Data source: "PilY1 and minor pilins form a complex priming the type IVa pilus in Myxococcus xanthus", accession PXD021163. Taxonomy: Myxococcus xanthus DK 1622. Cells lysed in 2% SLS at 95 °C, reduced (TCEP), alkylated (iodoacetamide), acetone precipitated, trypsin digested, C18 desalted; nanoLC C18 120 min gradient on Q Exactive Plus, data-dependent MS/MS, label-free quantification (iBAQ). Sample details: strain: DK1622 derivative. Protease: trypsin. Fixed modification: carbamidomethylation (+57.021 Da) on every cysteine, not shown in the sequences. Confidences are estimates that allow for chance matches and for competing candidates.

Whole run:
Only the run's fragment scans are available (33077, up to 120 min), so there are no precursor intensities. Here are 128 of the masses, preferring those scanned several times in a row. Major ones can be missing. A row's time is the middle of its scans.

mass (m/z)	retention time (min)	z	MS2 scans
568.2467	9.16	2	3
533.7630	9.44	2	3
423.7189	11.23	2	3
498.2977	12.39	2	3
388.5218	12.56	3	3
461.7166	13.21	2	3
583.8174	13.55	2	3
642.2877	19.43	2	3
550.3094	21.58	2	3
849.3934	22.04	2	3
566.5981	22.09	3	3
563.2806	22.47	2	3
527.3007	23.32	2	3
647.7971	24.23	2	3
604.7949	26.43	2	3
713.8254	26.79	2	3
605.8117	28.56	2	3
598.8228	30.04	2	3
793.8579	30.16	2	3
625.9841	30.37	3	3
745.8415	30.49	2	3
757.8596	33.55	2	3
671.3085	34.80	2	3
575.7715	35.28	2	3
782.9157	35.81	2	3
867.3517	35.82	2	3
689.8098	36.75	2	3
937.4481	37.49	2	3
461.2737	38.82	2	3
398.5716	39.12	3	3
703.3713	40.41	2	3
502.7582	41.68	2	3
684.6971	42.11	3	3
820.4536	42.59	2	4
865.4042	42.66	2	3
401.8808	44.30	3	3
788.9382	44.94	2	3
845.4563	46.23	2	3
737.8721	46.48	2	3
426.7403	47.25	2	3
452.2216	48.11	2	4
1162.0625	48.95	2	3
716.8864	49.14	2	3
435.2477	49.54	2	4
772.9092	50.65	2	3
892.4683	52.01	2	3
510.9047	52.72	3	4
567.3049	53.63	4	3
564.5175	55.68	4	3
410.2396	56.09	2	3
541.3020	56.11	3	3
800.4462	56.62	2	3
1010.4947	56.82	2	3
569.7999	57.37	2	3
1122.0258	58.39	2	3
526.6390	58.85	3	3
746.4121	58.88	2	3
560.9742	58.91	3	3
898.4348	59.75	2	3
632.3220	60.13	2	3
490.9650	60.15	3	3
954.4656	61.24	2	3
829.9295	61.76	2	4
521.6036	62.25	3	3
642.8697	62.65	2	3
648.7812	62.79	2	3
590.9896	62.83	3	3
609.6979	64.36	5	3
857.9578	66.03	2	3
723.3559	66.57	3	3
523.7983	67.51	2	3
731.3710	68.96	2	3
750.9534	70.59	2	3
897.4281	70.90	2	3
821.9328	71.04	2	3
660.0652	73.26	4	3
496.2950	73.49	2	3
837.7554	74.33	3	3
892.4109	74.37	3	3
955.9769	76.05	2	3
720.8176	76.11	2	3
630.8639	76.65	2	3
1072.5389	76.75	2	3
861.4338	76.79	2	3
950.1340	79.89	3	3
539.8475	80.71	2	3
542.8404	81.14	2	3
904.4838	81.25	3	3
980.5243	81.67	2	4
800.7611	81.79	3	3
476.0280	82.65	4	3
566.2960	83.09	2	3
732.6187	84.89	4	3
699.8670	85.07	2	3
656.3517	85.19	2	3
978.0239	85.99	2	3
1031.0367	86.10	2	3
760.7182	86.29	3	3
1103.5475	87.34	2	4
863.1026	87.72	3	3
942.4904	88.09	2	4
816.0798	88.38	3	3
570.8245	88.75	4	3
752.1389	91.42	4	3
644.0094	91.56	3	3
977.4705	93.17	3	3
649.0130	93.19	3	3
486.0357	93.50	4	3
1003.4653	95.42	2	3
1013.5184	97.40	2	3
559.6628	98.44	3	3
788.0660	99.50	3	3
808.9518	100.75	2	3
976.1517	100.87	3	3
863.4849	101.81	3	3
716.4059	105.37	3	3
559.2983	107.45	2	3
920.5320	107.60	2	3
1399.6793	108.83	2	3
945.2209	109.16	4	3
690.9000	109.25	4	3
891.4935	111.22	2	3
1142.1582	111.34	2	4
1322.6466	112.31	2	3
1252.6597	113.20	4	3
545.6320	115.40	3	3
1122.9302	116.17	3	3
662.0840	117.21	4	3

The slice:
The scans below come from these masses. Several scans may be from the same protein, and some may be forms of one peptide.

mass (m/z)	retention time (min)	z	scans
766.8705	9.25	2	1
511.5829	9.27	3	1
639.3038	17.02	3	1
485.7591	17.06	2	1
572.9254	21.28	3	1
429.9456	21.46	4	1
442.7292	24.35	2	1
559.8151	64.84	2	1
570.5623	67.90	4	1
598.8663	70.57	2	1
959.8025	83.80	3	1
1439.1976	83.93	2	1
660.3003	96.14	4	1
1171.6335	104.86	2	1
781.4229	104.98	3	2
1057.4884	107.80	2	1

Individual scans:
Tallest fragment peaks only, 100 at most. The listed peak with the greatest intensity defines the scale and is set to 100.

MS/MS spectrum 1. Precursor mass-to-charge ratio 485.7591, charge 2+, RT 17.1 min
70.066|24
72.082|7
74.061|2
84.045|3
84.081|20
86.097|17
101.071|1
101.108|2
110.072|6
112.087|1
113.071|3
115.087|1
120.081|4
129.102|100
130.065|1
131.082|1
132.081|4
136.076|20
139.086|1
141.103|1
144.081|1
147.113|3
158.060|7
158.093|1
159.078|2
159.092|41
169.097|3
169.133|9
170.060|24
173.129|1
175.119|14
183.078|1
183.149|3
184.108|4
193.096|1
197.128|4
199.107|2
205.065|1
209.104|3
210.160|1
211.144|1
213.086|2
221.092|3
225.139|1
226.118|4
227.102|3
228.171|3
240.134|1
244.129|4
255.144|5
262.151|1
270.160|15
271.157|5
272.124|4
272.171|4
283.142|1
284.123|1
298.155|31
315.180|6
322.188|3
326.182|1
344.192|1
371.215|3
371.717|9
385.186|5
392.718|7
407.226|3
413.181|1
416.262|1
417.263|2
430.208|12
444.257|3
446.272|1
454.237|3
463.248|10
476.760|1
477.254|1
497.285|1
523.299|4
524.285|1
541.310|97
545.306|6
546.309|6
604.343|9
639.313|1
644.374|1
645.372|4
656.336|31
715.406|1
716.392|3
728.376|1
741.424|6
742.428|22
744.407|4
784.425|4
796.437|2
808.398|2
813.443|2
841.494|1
Rank 1: WKDPTAPR (prob. 99%)
From: Acyl-CoA dehydrogenase (MXAN_4671, Q1D3D6)
Fragment annotation:
m/z 541.31: y5
m/z 159.09: imm. W
m/z 656.34: y6
m/z 298.16: b2-NH3
m/z 70.07: imm. P
m/z 84.08: imm. K-NH3
m/z 175.12: y1
m/z 430.21: b3
m/z 392.72: y7++
m/z 315.18: b2
m/z 255.14: y2-NH3
m/z 271.16: y5++
m/z 272.17: y2
m/z 784.43: y7
m/z 244.13: internal KD
m/z 523.30: y5-H2O
m/z 444.26: y4
m/z 169.10: internal AP
m/z 199.11: internal PT
m/z 213.09: internal DP
m/z 74.06: imm. T
m/z 101.11: imm. K
m/z 413.18: b3-NH3
m/z 141.10: internal AP-CO
m/z 262.15: y5-H2O++
m/z 112.09: imm. R-NH3
m/z 158.09: y1-NH3
m/z 326.18: y3-NH3
m/z 639.31: y6-NH3
m/z 524.29: y5-NH3
m/z 476.76: p-H2O++

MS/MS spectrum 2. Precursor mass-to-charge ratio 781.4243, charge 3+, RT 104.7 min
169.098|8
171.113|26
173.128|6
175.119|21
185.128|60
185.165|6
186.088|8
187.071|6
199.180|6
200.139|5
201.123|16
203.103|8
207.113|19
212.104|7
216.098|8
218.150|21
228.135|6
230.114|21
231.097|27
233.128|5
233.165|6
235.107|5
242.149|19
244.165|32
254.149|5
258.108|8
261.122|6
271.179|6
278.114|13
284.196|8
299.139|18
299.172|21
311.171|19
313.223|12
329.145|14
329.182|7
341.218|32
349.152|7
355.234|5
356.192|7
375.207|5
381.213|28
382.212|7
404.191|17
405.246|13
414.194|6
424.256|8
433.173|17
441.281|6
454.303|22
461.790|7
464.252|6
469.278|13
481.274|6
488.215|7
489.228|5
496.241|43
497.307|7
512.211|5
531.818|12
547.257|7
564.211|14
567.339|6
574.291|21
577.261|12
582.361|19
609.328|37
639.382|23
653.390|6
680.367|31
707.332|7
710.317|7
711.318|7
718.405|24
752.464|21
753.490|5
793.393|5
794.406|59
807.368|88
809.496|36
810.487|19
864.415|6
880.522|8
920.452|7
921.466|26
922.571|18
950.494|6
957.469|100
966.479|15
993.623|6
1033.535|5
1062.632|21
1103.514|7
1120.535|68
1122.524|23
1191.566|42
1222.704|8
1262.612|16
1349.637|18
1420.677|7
Rank 1: IAVGIQGIGLASAAYYNALDYAK (prob. 90%)
From: Acyl-CoA dehydrogenase (MXAN_4671, Q1D3D6)
Fragment annotation:
m/z 957.47: y8
m/z 1120.54: y9
m/z 185.13: b2
m/z 794.41: y7
m/z 496.24: y4
m/z 1191.57: y10
m/z 609.33: y5
m/z 809.50: b9
m/z 341.22: b4
m/z 680.37: y6
m/z 381.21: y3
m/z 171.11: internal AV
m/z 639.38: b7
m/z 454.30: b5
m/z 230.11: internal ASA
m/z 299.17: internal GIQ
m/z 218.15: y2
m/z 752.46: b8
m/z 1062.63: b12-H2O
m/z 242.15: internal IQ
m/z 582.36: b6
m/z 207.11: internal AY-CO
m/z 1349.64: y12
m/z 922.57: b10
m/z 1262.61: y11
m/z 201.12: y2-NH3
m/z 278.11: internal YN
m/z 313.22: a4
m/z 284.20: b3
m/z 186.09: internal QG
m/z 1222.70: b14
m/z 349.15: internal YNA
m/z 356.19: internal GIQG
m/z 1103.51: y9-NH3
m/z 329.18: internal GLAS
m/z 212.10: internal ASA-H2O
m/z 1420.68: y13
m/z 228.14: internal AVG
m/z 355.23: internal IGLA
m/z 235.11: internal AY
m/z 200.14: y2-H2O
m/z 512.21: internal AYYN

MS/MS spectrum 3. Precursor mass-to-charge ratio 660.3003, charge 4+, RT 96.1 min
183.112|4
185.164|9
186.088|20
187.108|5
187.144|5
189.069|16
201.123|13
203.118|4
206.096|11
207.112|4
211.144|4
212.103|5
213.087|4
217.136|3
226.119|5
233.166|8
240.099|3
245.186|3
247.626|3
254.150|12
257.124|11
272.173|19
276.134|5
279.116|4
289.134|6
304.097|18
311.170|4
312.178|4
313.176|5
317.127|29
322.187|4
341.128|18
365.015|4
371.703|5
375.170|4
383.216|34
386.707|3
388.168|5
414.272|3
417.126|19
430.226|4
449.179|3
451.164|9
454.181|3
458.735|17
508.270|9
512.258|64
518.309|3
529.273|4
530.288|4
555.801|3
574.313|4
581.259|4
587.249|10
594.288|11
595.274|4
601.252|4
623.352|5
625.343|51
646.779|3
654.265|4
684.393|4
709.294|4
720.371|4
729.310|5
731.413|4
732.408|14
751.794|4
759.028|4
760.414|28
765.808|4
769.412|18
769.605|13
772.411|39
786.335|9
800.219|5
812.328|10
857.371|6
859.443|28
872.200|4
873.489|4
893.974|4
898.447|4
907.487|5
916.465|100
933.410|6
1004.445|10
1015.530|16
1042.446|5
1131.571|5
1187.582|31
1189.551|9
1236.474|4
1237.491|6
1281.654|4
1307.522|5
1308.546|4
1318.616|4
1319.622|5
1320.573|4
Rank 1: MGQAGGMHFQQFMGDVGSFIEAHR (prob. 99%)
From: Acyl-CoA dehydrogenase (MXAN_4671, Q1D3D6)
Fragment annotation:
m/z 916.47: y8
m/z 512.26: y4
m/z 625.34: y5
m/z 772.41: y6
m/z 383.22: y3
m/z 1187.58: y11
m/z 317.13: b3
m/z 859.44: y7
m/z 186.09: internal GQ
m/z 304.10: internal MGD
m/z 458.74: y8++
m/z 1015.53: y9
m/z 189.07: b2
m/z 594.29: y11++
m/z 257.12: internal QQ
m/z 587.25: b11++
m/z 812.33: b15++
m/z 451.16: internal FMGD
m/z 508.27: y9++
m/z 289.13: a3
m/z 1319.62: y12 13C
m/z 388.17: b4
m/z 313.18: y5++
m/z 276.13: internal FQ
m/z 1318.62: y12
m/z 312.18: y2
m/z 1320.57: b12
m/z 898.45: y8-H2O
m/z 430.23: y7++
m/z 279.12: internal FM
m/z 247.63: y4-H2O++
m/z 386.71: y6++

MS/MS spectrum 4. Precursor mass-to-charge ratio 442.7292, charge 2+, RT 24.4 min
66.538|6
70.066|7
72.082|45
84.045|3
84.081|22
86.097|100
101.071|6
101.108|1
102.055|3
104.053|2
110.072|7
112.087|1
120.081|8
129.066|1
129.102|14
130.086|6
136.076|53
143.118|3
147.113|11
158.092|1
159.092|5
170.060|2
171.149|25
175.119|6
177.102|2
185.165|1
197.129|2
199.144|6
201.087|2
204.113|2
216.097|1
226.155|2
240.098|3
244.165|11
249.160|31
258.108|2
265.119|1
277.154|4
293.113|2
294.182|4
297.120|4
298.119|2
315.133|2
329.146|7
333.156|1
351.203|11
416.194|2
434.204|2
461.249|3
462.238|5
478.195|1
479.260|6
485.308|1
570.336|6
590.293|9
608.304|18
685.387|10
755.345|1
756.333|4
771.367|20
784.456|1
Rank 1: LYEQGFK (prob. 99%)
From: Acyl-CoA dehydrogenase (MXAN_4671, Q1D3D6)
Fragment annotation:
m/z 86.10: imm. L/I
m/z 136.08: imm. Y
m/z 249.16: a2
m/z 84.08: imm. K-NH3
m/z 771.37: y6
m/z 608.30: y5
m/z 129.10: y1-H2O
m/z 147.11: y1
m/z 351.20: y3
m/z 590.29: y5-H2O
m/z 120.08: imm. F
m/z 101.07: imm. Q
m/z 130.09: y1-NH3
m/z 479.26: y4
m/z 462.24: y4-NH3
m/z 277.15: b2
m/z 297.12: internal EQG-H2O
m/z 294.18: y2
m/z 84.05: imm. E-H2O
m/z 102.06: imm. E
m/z 461.25: y4-H2O
m/z 240.10: internal EQ-H2O
m/z 315.13: internal EQG
m/z 293.11: internal YE
m/z 258.11: internal EQ
m/z 333.16: internal QGF
m/z 101.11: imm. K
m/z 478.20: internal YEQG
m/z 265.12: internal YE-CO

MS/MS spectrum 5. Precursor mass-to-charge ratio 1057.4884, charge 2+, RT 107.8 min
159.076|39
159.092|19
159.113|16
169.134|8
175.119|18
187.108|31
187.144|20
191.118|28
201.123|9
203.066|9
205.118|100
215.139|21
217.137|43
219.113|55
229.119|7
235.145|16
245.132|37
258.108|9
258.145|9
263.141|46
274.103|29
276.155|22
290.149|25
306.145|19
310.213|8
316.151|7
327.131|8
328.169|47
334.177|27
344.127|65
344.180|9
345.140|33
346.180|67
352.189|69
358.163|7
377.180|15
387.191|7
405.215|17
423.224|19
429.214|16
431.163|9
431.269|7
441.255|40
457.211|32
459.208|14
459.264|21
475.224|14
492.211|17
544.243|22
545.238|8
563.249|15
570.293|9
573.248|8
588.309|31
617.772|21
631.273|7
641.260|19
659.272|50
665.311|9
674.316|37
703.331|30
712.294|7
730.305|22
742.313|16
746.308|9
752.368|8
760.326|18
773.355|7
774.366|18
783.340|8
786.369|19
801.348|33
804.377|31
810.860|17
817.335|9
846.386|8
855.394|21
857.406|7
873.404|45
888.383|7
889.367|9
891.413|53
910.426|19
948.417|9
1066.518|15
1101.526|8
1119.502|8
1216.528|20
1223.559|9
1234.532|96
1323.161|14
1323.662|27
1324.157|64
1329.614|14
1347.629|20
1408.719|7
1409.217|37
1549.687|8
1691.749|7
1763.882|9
Rank 1: MLTIEDTSPMDISDAAFASV (prob. 99%)
From: Acyl-CoA dehydrogenase (MXAN_4671, Q1D3D6)
Fragment annotation:
m/z 205.12: y2
m/z 1234.53: b11
m/z 346.18: b3
m/z 344.13: internal PMD
m/z 891.41: b8
m/z 659.27: internal PMDISD
m/z 328.17: b3-H2O
m/z 873.40: b8-H2O
m/z 217.14: a2
m/z 441.26: b4-H2O
m/z 245.13: b2
m/z 345.14: internal SDAA
m/z 457.21: internal PMDI
m/z 187.11: y2-H2O
m/z 804.38: b7
m/z 588.31: b5
m/z 703.33: b6
m/z 274.10: internal SDA
m/z 290.15: internal AAF
m/z 544.24: internal PMDIS
m/z 276.16: y3
m/z 459.26: b4
m/z 1347.63: b12
m/z 1216.53: b11-H2O
m/z 423.22: y4
m/z 786.37: b7-H2O
m/z 306.15: internal FAS
m/z 405.22: y4-H2O
m/z 377.18: internal AFAS
m/z 1329.61: b12-H2O
m/z 459.21: internal TIED
m/z 431.16: internal SPMD
m/z 570.29: b5-H2O
m/z 258.11: internal DAA
m/z 344.18: internal TIE
m/z 258.15: y3-H2O
m/z 1223.56: y12
m/z 1119.50: b10
m/z 1549.69: b14
m/z 358.16: internal IED
m/z 1691.75: b16
m/z 316.15: internal DIS
m/z 431.27: a4

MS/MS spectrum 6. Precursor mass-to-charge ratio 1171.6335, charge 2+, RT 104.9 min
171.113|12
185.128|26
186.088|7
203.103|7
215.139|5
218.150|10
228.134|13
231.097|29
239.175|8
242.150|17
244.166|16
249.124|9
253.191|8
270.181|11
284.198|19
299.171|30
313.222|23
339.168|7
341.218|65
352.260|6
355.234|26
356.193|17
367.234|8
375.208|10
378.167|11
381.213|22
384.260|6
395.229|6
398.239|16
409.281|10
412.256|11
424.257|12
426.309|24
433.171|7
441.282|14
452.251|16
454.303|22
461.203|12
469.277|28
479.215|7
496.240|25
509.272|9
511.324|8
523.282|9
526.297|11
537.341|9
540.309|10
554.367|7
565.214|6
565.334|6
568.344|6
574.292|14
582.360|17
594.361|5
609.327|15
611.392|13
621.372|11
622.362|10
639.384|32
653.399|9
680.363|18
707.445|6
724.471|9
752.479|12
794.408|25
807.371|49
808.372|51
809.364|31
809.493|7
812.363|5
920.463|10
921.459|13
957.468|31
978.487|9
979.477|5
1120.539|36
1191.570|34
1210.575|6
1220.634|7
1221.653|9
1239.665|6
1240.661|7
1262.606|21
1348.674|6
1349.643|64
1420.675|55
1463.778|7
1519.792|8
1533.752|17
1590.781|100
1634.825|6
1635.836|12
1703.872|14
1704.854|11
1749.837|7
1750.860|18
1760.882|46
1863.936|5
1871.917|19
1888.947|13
The same neutral mass as scan 2, at another charge and at about the same time. Recurring here: scan 2's y6, y7, y8, y9, y10, y11, y12 and y13.
Rank 1: IAVGIQGIGLASAAYYNALDYAK (prob. 90%)
From: Acyl-CoA dehydrogenase (MXAN_4671, Q1D3D6)
Fragment annotation:
m/z 1590.78: y15
m/z 341.22: b4
m/z 1349.64: y12
m/z 1420.68: y13
m/z 1760.88: y17
m/z 1120.54: y9
m/z 1191.57: y10
m/z 639.38: b7
m/z 957.47: y8
m/z 299.17: internal GIQ
m/z 185.13: b2
m/z 355.23: internal IGLA
m/z 794.41: y7
m/z 496.24: y4
m/z 426.31: a5
m/z 313.22: a4
m/z 381.21: y3
m/z 454.30: b5
m/z 1262.61: y11
m/z 284.20: b3
m/z 1871.92: y18-NH3
m/z 680.36: y6
m/z 1533.75: y14
m/z 356.19: internal GIQG
m/z 242.15: internal IQ
m/z 582.36: b6
m/z 398.24: internal VGIQ
m/z 609.33: y5
m/z 1703.87: y16
m/z 228.13: internal AVG
m/z 611.39: a7
m/z 1888.95: y18
m/z 171.11: internal AV
m/z 412.26: internal IQGI
m/z 270.18: internal VGI
m/z 621.37: b7-H2O
m/z 218.15: y2
m/z 622.36: b7-NH3
m/z 479.22: y4-NH3
m/z 186.09: internal QG
m/z 809.49: b9
m/z 554.37: a6
m/z 565.33: b6-NH3

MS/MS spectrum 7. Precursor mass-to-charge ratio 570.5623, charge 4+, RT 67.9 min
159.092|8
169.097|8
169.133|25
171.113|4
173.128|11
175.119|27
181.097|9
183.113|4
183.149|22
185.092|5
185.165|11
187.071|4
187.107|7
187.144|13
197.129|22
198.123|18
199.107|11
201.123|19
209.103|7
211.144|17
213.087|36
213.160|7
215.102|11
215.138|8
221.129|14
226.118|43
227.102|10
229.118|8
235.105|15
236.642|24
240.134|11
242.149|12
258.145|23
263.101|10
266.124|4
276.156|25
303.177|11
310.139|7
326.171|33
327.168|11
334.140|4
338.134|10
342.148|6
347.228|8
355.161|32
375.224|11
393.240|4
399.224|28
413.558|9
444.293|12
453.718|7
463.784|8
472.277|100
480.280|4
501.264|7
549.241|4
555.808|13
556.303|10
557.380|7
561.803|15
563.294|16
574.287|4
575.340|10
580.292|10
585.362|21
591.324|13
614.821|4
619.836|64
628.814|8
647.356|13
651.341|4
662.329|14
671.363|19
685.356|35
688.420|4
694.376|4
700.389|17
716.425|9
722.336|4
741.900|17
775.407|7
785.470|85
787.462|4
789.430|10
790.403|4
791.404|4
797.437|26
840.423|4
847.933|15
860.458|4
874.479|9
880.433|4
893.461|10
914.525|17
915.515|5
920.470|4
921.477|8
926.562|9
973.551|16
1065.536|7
Rank 1: LPEHNAIVVHAGMLPDIPVEK (prob. 99%)
From: Ser/Thr protein phosphatase family protein (MXAN_1509, Q1DC62)
Fragment annotation:
m/z 472.28: y4
m/z 619.84: b12++
m/z 685.36: b13++
m/z 326.17: internal LPD
m/z 399.22: y7++
m/z 797.44: y7
m/z 276.16: y2
m/z 236.64: y4++
m/z 258.15: y2-H2O
m/z 183.15: a2
m/z 585.36: y5
m/z 211.14: b2
m/z 741.90: b14++
m/z 700.39: y6
m/z 973.55: b9
m/z 847.93: b16++
m/z 662.33: b6
m/z 555.81: b10++
m/z 647.36: y18+++
m/z 591.32: b11++
m/z 375.22: y3
m/z 413.56: b12+++
m/z 874.48: b8
m/z 775.41: b7
m/z 549.24: internal PEHNA
m/z 694.38: y13-H2O++
m/z 266.12: internal HAG

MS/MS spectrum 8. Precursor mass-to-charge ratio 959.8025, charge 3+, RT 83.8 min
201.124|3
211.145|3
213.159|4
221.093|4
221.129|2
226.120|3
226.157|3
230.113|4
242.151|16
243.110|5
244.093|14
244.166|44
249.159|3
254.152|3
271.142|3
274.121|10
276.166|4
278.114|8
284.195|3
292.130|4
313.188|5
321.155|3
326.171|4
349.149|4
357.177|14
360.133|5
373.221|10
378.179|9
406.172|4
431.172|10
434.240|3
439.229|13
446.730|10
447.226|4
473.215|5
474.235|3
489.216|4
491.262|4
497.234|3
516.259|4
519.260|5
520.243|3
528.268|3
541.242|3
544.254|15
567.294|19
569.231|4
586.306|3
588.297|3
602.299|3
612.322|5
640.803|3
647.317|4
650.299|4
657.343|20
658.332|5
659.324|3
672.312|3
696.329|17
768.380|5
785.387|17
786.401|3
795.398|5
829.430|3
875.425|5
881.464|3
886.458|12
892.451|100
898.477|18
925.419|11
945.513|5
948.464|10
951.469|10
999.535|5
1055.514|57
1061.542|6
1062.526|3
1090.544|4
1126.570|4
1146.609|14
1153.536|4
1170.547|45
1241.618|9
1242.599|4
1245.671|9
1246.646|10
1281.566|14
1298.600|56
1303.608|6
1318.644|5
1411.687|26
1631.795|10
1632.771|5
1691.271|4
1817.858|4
Rank 1: LCAQAIQIYGGAGYIQDYPVEQYTR (prob. 99%)
From: Acyl-CoA dehydrogenase (MXAN_4671, Q1D3D6)
Fragment annotation:
m/z 892.45: y7
m/z 1055.51: y8
m/z 1298.60: y10
m/z 1170.55: y9
m/z 1411.69: y11
m/z 657.34: b6
m/z 567.29: y4
m/z 898.48: b8
m/z 785.39: b7
m/z 696.33: y5
m/z 242.15: internal IQ
m/z 544.25: b5
m/z 244.09: internal QD
m/z 1281.57: y10-NH3
m/z 357.18: internal IQD
m/z 439.23: y3
m/z 274.12: b2
m/z 446.73: y7++
m/z 431.17: internal CAQA
m/z 278.11: internal YGG
m/z 1061.54: b9
m/z 519.26: y8-H2O++
m/z 795.40: y6
m/z 313.19: internal QAI
m/z 243.11: internal GGAG
m/z 875.43: y7-NH3
m/z 768.38: b7-NH3
m/z 473.22: b4
m/z 360.13: internal CAQ
m/z 516.26: a5
m/z 292.13: internal QY
m/z 276.17: y2
m/z 349.15: internal YGGA
m/z 326.17: internal PVE
m/z 221.09: internal YG
m/z 271.14: internal AQA
m/z 640.80: y10-H2O++
m/z 881.46: b8-NH3
m/z 528.27: y8++
m/z 520.24: internal YIQD

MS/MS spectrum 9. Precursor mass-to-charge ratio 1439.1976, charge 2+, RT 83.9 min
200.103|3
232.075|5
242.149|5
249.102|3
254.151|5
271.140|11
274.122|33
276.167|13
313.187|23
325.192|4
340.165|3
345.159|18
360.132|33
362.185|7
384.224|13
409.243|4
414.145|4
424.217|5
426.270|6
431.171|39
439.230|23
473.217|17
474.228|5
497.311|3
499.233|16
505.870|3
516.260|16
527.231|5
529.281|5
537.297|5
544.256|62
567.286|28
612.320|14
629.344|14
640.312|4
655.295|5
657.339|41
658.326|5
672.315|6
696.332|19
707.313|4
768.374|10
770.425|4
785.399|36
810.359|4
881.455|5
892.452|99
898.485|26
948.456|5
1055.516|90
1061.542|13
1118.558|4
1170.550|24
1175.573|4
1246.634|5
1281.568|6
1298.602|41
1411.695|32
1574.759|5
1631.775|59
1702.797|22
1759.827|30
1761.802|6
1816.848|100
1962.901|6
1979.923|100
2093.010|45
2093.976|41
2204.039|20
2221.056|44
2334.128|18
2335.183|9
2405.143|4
The same neutral mass as scan 8, in a different charge state and at about the same time. The peaks in common include that scan's y3, y4, y5, y7, y8, y9, y10 and y11.
Rank 1: LCAQAIQIYGGAGYIQDYPVEQYTR (prob. 99%)
From: Acyl-CoA dehydrogenase (MXAN_4671, Q1D3D6)
Fragment annotation:
m/z 1816.85: y16
m/z 1979.92: y17
m/z 892.45: y7
m/z 1055.52: y8
m/z 544.26: b5
m/z 1631.78: y13
m/z 2093.01: y18
m/z 2221.06: y19
m/z 1298.60: y10
m/z 657.34: b6
m/z 431.17: internal CAQA
m/z 785.40: b7
m/z 274.12: b2
m/z 360.13: internal CAQ
m/z 1411.70: y11
m/z 1759.83: y15
m/z 567.29: y4
m/z 898.49: b8
m/z 1170.55: y9
m/z 439.23: y3
m/z 313.19: internal QAI
m/z 1702.80: y14
m/z 2204.04: y19-NH3
m/z 696.33: y5
m/z 345.16: b3
m/z 2334.13: y20
m/z 473.22: b4
m/z 516.26: a5
m/z 629.34: a6
m/z 276.17: y2
m/z 384.22: internal AQAI
m/z 1061.54: b9
m/z 271.14: internal AQA
m/z 768.37: b7-NH3
m/z 426.27: internal AIQI
m/z 1962.90: y17-NH3
m/z 1281.57: y10-NH3
m/z 527.23: b5-NH3
m/z 1574.76: y12
m/z 242.15: internal IQ
m/z 232.08: internal CA
m/z 881.46: b8-NH3
m/z 1246.63: b12
m/z 2405.14: y21
m/z 1175.57: b11
m/z 640.31: b6-NH3
m/z 1118.56: b10
m/z 200.10: internal AQ

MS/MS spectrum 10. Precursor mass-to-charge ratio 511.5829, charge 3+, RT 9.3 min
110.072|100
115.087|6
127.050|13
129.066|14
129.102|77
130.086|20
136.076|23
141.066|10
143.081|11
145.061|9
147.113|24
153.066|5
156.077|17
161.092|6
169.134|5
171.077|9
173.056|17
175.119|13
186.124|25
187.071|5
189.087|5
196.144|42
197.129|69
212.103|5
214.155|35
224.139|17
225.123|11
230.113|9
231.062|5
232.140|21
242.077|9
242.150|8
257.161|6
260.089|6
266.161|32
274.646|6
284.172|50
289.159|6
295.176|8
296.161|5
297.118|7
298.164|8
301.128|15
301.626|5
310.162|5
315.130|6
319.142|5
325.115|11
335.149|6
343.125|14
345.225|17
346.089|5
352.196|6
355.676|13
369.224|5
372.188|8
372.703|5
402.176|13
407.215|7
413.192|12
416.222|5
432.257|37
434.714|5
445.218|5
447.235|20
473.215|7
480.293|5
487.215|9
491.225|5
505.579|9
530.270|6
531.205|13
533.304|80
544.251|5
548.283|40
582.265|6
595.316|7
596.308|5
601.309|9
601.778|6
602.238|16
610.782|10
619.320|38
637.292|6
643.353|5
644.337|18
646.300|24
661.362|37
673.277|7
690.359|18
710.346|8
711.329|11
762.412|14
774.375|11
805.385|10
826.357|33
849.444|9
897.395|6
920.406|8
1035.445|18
Rank 1: QLAGKDDDAATYHK (prob. 99%)
From: Acyl-CoA dehydrogenase (MXAN_4671, Q1D3D6)
Fragment annotation:
m/z 110.07: imm. H
m/z 129.10: y1-H2O
m/z 284.17: y2
m/z 548.28: y4
m/z 619.32: y5
m/z 214.16: a2
m/z 826.36: b8-NH3
m/z 266.16: y2-H2O
m/z 186.12: internal GK
m/z 646.30: y12++
m/z 147.11: y1
m/z 136.08: imm. Y
m/z 130.09: y1-NH3
m/z 447.24: y3
m/z 1035.45: y9
m/z 690.36: y6
m/z 224.14: b2-H2O
m/z 301.13: internal YH
m/z 129.07: internal AG
m/z 355.68: b7-H2O++
m/z 402.18: internal TYH
m/z 413.19: b8-H2O++
m/z 143.08: internal AA
m/z 225.12: b2-NH3
m/z 711.33: b7-NH3
m/z 610.78: y11++
m/z 805.39: y7
m/z 601.31: y5-H2O
m/z 505.58: p-H2O+++
m/z 372.19: internal AGKD
m/z 295.18: b3-H2O
m/z 920.41: y8
m/z 298.16: b6-H2O++
m/z 242.15: b2
m/z 710.35: b7-H2O
m/z 473.22: internal ATYH
m/z 595.32: b6-H2O
m/z 257.16: internal AGK
m/z 637.29: y12-H2O++
m/z 274.65: y4++
m/z 530.27: y4-H2O
m/z 897.40: b9-NH3
m/z 352.20: b4-H2O
m/z 115.09: internal AA-CO
m/z 601.78: y11-H2O++
m/z 582.27: y10++
m/z 231.06: internal DD
m/z 296.16: b3-NH3
m/z 480.29: b5-H2O
m/z 346.09: internal DDD
m/z 187.07: internal DA
m/z 310.16: y5++
m/z 596.31: b6-NH3
Probable second peptide in the scan: GDSTQTSLGR, 2+, precursor 511.25. Ions: b2 173.06, y1 175.12, y2 232.14, b3 260.09, y3 345.23, y4 432.26, y5 533.30, y6 661.36, y7 762.41, y8 849.44

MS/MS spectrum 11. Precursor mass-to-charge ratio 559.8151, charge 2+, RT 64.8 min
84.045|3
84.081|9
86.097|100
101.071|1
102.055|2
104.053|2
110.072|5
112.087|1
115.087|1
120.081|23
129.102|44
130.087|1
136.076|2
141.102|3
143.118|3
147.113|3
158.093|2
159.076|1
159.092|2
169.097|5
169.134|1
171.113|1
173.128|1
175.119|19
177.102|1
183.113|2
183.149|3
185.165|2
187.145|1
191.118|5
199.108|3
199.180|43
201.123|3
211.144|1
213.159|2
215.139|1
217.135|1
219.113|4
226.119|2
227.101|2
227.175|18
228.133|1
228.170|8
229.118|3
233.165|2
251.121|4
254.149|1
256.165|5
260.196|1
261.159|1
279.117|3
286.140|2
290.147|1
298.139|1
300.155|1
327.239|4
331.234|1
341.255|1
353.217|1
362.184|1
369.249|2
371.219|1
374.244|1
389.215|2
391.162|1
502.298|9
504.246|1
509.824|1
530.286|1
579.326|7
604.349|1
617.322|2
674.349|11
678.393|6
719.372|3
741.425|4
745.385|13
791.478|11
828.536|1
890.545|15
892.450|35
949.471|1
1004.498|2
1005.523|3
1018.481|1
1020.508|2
Rank 1: IIFAGDLVDR (prob. 99%)
From: Ser/Thr protein phosphatase family protein (MXAN_1509, Q1DC62)
Fragment annotation:
m/z 86.10: imm. L/I
m/z 199.18: a2
m/z 892.45: y8
m/z 120.08: imm. F
m/z 175.12: y1
m/z 227.18: b2
m/z 745.39: y7
m/z 674.35: y6
m/z 502.30: b5
m/z 191.12: internal FA-CO
m/z 219.11: internal FA
m/z 1005.52: y9
m/z 201.12: internal DL-CO
m/z 229.12: internal DL
m/z 233.17: internal IF-CO
m/z 286.14: internal GDL
m/z 213.16: internal LV
m/z 185.17: internal LV-CO
m/z 389.22: y3
m/z 617.32: b6
m/z 158.09: y1-NH3
m/z 112.09: imm. R-NH3
m/z 374.24: b3
m/z 261.16: internal IF
m/z 391.16: internal FAGD
m/z 290.15: y2

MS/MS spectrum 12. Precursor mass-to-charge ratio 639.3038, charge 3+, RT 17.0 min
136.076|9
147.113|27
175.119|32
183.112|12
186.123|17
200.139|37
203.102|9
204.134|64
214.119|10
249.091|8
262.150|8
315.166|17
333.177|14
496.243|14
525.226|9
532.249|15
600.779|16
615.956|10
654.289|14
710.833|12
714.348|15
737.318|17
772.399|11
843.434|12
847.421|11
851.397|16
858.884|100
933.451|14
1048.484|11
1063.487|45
Rank 1: AKGSVSADHPDHAFYEGK (prob. 99%)
From: Acyl-CoA dehydrogenase (MXAN_4671, Q1D3D6)
Fragment annotation:
m/z 858.88: y16++
m/z 204.13: y2
m/z 1063.49: y9
m/z 200.14: b2
m/z 147.11: y1
m/z 315.17: y3-H2O
m/z 186.12: y2-H2O
m/z 737.32: y13++
m/z 600.78: y10++
m/z 851.40: y7
m/z 532.25: y9++
m/z 714.35: y6
m/z 333.18: y3
m/z 496.24: y4
m/z 933.45: b10-NH3
m/z 710.83: b14++
m/z 183.11: b2-NH3
m/z 1048.48: b11-NH3
m/z 136.08: imm. Y

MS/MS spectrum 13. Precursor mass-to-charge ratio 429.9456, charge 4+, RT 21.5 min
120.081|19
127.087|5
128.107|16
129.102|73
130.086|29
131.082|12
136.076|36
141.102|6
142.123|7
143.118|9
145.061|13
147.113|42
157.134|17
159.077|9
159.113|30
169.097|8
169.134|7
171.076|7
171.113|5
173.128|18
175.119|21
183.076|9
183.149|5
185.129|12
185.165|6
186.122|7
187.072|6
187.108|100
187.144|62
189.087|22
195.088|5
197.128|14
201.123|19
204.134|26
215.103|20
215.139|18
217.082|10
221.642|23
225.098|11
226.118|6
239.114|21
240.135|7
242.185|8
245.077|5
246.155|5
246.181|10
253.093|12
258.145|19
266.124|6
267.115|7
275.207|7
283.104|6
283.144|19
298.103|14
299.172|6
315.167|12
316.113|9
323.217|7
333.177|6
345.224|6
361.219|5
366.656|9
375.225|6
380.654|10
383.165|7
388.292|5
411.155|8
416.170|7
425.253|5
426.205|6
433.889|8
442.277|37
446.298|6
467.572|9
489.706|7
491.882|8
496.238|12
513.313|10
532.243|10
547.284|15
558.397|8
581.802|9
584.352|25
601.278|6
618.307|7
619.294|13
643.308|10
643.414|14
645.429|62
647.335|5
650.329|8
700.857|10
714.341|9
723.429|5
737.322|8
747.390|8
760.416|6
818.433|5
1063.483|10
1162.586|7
Against scan 12, this peptide measures about 199.14 Da lighter. Recurring here: that scan's y1, y2, y3, y4, y6, y9, y9++ and y13++.
Rank 1: GSVSADHPDHAFYEGK (prob. 99%)
From: Acyl-CoA dehydrogenase (MXAN_4671, Q1D3D6)
Fragment annotation:
m/z 187.11: y2-NH3
m/z 129.10: y1-H2O
m/z 147.11: y1
m/z 136.08: imm. Y
m/z 130.09: y1-NH3
m/z 204.13: y2
m/z 120.08: imm. F
m/z 145.06: b2
m/z 496.24: y4
m/z 315.17: y3-H2O
m/z 1063.48: y9
m/z 643.31: y5
m/z 532.24: y9++
m/z 714.34: y6
m/z 491.88: y13+++
m/z 737.32: y13++
m/z 186.12: y2-H2O
m/z 226.12: b3-H2O
m/z 426.21: y7++
m/z 333.18: y3
Probable second peptide in the scan: EKYQGVAAPVAR, 3+, precursor 430.24. Ions: y1 175.12, y2 246.16, b2 258.15, y3 345.22, y4 442.28, y5 513.31, y6 584.35

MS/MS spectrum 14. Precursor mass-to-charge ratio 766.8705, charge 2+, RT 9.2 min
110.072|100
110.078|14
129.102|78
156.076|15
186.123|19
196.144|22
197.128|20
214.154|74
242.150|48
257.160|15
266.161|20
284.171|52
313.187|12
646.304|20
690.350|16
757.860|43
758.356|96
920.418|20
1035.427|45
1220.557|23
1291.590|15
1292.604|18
The same neutral mass as scan 10, at another charge and at about the same time. The peaks in common include that scan's b2, y2, y6, y8, y9 and y12++.
Rank 1: QLAGKDDDAATYHK (prob. 90%)
From: Acyl-CoA dehydrogenase (MXAN_4671, Q1D3D6)
Fragment annotation:
m/z 110.07: imm. H
m/z 758.36: p-NH3++
m/z 129.10: y1-H2O
m/z 214.15: a2
m/z 284.17: y2
m/z 242.15: b2
m/z 1035.43: y9
m/z 757.86: p-H2O++
m/z 1220.56: y11
m/z 646.30: y12++
m/z 266.16: y2-H2O
m/z 920.42: y8
m/z 186.12: internal GK
m/z 1292.60: y12 13C
m/z 690.35: y6
m/z 257.16: internal AGK
m/z 1291.59: y12
m/z 313.19: b3

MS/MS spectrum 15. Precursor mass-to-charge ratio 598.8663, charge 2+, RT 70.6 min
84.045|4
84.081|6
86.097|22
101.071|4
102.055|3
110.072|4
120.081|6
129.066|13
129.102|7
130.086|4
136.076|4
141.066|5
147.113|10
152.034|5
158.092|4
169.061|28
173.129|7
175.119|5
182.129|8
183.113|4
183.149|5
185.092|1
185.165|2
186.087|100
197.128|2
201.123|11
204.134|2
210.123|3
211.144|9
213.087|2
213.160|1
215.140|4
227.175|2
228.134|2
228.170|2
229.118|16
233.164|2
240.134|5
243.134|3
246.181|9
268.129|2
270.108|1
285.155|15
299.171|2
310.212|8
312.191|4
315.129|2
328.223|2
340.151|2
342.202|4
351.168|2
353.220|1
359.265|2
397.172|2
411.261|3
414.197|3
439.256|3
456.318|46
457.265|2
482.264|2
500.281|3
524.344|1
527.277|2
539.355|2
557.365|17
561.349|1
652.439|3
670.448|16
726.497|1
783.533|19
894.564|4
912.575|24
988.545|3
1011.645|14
Rank 1: GQVELLTPLVK (prob. 99%)
From: Acyl-CoA dehydrogenase (MXAN_4671, Q1D3D6)
Fragment annotation:
m/z 186.09: b2
m/z 456.32: y4
m/z 169.06: b2-NH3
m/z 912.58: y8
m/z 86.10: imm. L/I
m/z 783.53: y7
m/z 557.37: y5
m/z 229.12: internal VE
m/z 670.45: y6
m/z 285.16: b3
m/z 1011.65: y9
m/z 201.12: internal VE-CO
m/z 147.11: y1
m/z 211.14: internal PL
m/z 246.18: y2
m/z 310.21: internal PLV
m/z 129.10: y1-H2O
m/z 84.08: imm. K-NH3
m/z 183.15: internal PL-CO
m/z 312.19: internal LTP
m/z 894.56: y8-H2O
m/z 342.20: internal VEL
m/z 84.05: imm. E-H2O
m/z 130.09: y1-NH3
m/z 215.14: internal LT
m/z 101.07: imm. Q
m/z 158.09: a2
m/z 414.20: b4
m/z 243.13: internal EL
m/z 102.06: imm. E
m/z 411.26: internal TPLV
m/z 652.44: y6-H2O
m/z 328.22: internal LLT
m/z 539.36: y5-H2O
m/z 227.18: internal LL
m/z 197.13: internal LT-H2O
m/z 268.13: b3-NH3
m/z 397.17: b4-NH3
m/z 228.17: y2-H2O
m/z 185.17: internal LV-CO
m/z 359.27: y3
m/z 228.13: internal QV
m/z 527.28: b5
m/z 457.27: internal ELLT
m/z 213.16: internal LV
m/z 561.35: y10-H2O++

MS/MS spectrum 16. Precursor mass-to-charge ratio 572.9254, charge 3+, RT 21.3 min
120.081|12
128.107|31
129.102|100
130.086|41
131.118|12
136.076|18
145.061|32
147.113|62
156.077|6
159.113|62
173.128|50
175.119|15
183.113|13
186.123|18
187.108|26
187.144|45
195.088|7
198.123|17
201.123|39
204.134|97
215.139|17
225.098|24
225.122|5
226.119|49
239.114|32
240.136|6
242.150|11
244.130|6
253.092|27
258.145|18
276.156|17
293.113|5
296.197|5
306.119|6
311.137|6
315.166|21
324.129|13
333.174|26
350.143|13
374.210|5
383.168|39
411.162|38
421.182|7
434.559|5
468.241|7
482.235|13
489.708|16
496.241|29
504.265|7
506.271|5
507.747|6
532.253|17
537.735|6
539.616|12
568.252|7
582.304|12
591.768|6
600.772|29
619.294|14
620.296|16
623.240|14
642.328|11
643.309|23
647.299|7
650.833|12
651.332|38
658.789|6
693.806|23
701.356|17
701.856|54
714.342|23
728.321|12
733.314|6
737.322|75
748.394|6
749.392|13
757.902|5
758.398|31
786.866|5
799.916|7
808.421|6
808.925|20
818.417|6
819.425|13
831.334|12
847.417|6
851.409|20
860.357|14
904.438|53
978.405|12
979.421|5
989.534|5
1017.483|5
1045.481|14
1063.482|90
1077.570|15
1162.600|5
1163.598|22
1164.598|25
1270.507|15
Same neutral mass as scan 13, at another charge and at about the same time. Recurring here: scan 13's y2, y3, y4, y5, y6, y9, y9++ and y13++.
Rank 1: GSVSADHPDHAFYEGK (prob. 99%)
From: Acyl-CoA dehydrogenase (MXAN_4671, Q1D3D6)
Fragment annotation:
m/z 129.10: y1-H2O
m/z 204.13: y2
m/z 1063.48: y9
m/z 737.32: y13++
m/z 147.11: y1
m/z 226.12: b3-H2O
m/z 130.09: y1-NH3
m/z 411.16: internal SADH
m/z 145.06: b2
m/z 496.24: y4
m/z 600.77: y10++
m/z 333.17: y3
m/z 187.11: y2-NH3
m/z 643.31: y5
m/z 693.81: y12++
m/z 714.34: y6
m/z 315.17: y3-H2O
m/z 851.41: y7
m/z 186.12: y2-H2O
m/z 136.08: imm. Y
m/z 258.15: internal VSA
m/z 532.25: y9++
m/z 1045.48: y9-H2O
m/z 350.14: internal DHP
m/z 324.13: internal ADH
m/z 120.08: imm. F
m/z 728.32: y13-H2O++
m/z 568.25: internal PDHAF
m/z 421.18: internal ADHP
m/z 733.31: b8-H2O
m/z 240.14: internal VSA-H2O
m/z 591.77: y10-H2O++
m/z 537.74: b11++
m/z 244.13: b3
m/z 786.87: y14++

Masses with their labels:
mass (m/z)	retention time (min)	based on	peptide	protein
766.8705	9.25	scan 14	QLAGKDDDAATYHK	Acyl-CoA dehydrogenase (Q1D3D6)
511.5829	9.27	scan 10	QLAGKDDDAATYHK	Acyl-CoA dehydrogenase (Q1D3D6)
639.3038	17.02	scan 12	AKGSVSADHPDHAFYEGK	Acyl-CoA dehydrogenase (Q1D3D6)
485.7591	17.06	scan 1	WKDPTAPR	Acyl-CoA dehydrogenase (Q1D3D6)
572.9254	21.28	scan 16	GSVSADHPDHAFYEGK	Acyl-CoA dehydrogenase (Q1D3D6)
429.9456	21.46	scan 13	GSVSADHPDHAFYEGK	Acyl-CoA dehydrogenase (Q1D3D6)
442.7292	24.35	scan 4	LYEQGFK	Acyl-CoA dehydrogenase (Q1D3D6)
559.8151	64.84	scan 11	IIFAGDLVDR	Ser/Thr protein phosphatase family protein (Q1DC62)
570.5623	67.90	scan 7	LPEHNAIVVHAGMLPDIPVEK	Ser/Thr protein phosphatase family protein (Q1DC62)
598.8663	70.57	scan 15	GQVELLTPLVK	Acyl-CoA dehydrogenase (Q1D3D6)
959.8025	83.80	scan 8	LCAQAIQIYGGAGYIQDYPVEQYTR	Acyl-CoA dehydrogenase (Q1D3D6)
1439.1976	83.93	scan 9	LCAQAIQIYGGAGYIQDYPVEQYTR	Acyl-CoA dehydrogenase (Q1D3D6)
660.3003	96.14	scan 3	MGQAGGMHFQQFMGDVGSFIEAHR	Acyl-CoA dehydrogenase (Q1D3D6)
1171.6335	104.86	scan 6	IAVGIQGIGLASAAYYNALDYAK	Acyl-CoA dehydrogenase (Q1D3D6)
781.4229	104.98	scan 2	IAVGIQGIGLASAAYYNALDYAK	Acyl-CoA dehydrogenase (Q1D3D6)
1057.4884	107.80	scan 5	MLTIEDTSPMDISDAAFASV	Acyl-CoA dehydrogenase (Q1D3D6)

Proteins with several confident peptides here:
- Scans 1, 2, 3, 4, 5, 6, 8, 9, 10, 12, 13, 14, 15 and 16: 10 peptides of Acyl-CoA dehydrogenase (MXAN_4671, Q1D3D6). These scans cover residues 89-95, 304-326, 337-344, 383-407, 417-441, 465-488, 557-574 and 595-614 of its 614 residues.
- Scans 7 and 11: 2 peptides of Ser/Thr protein phosphatase family protein (MXAN_1509, Q1DC62). These scans cover residues 33-42 and 106-126 of its 235 residues.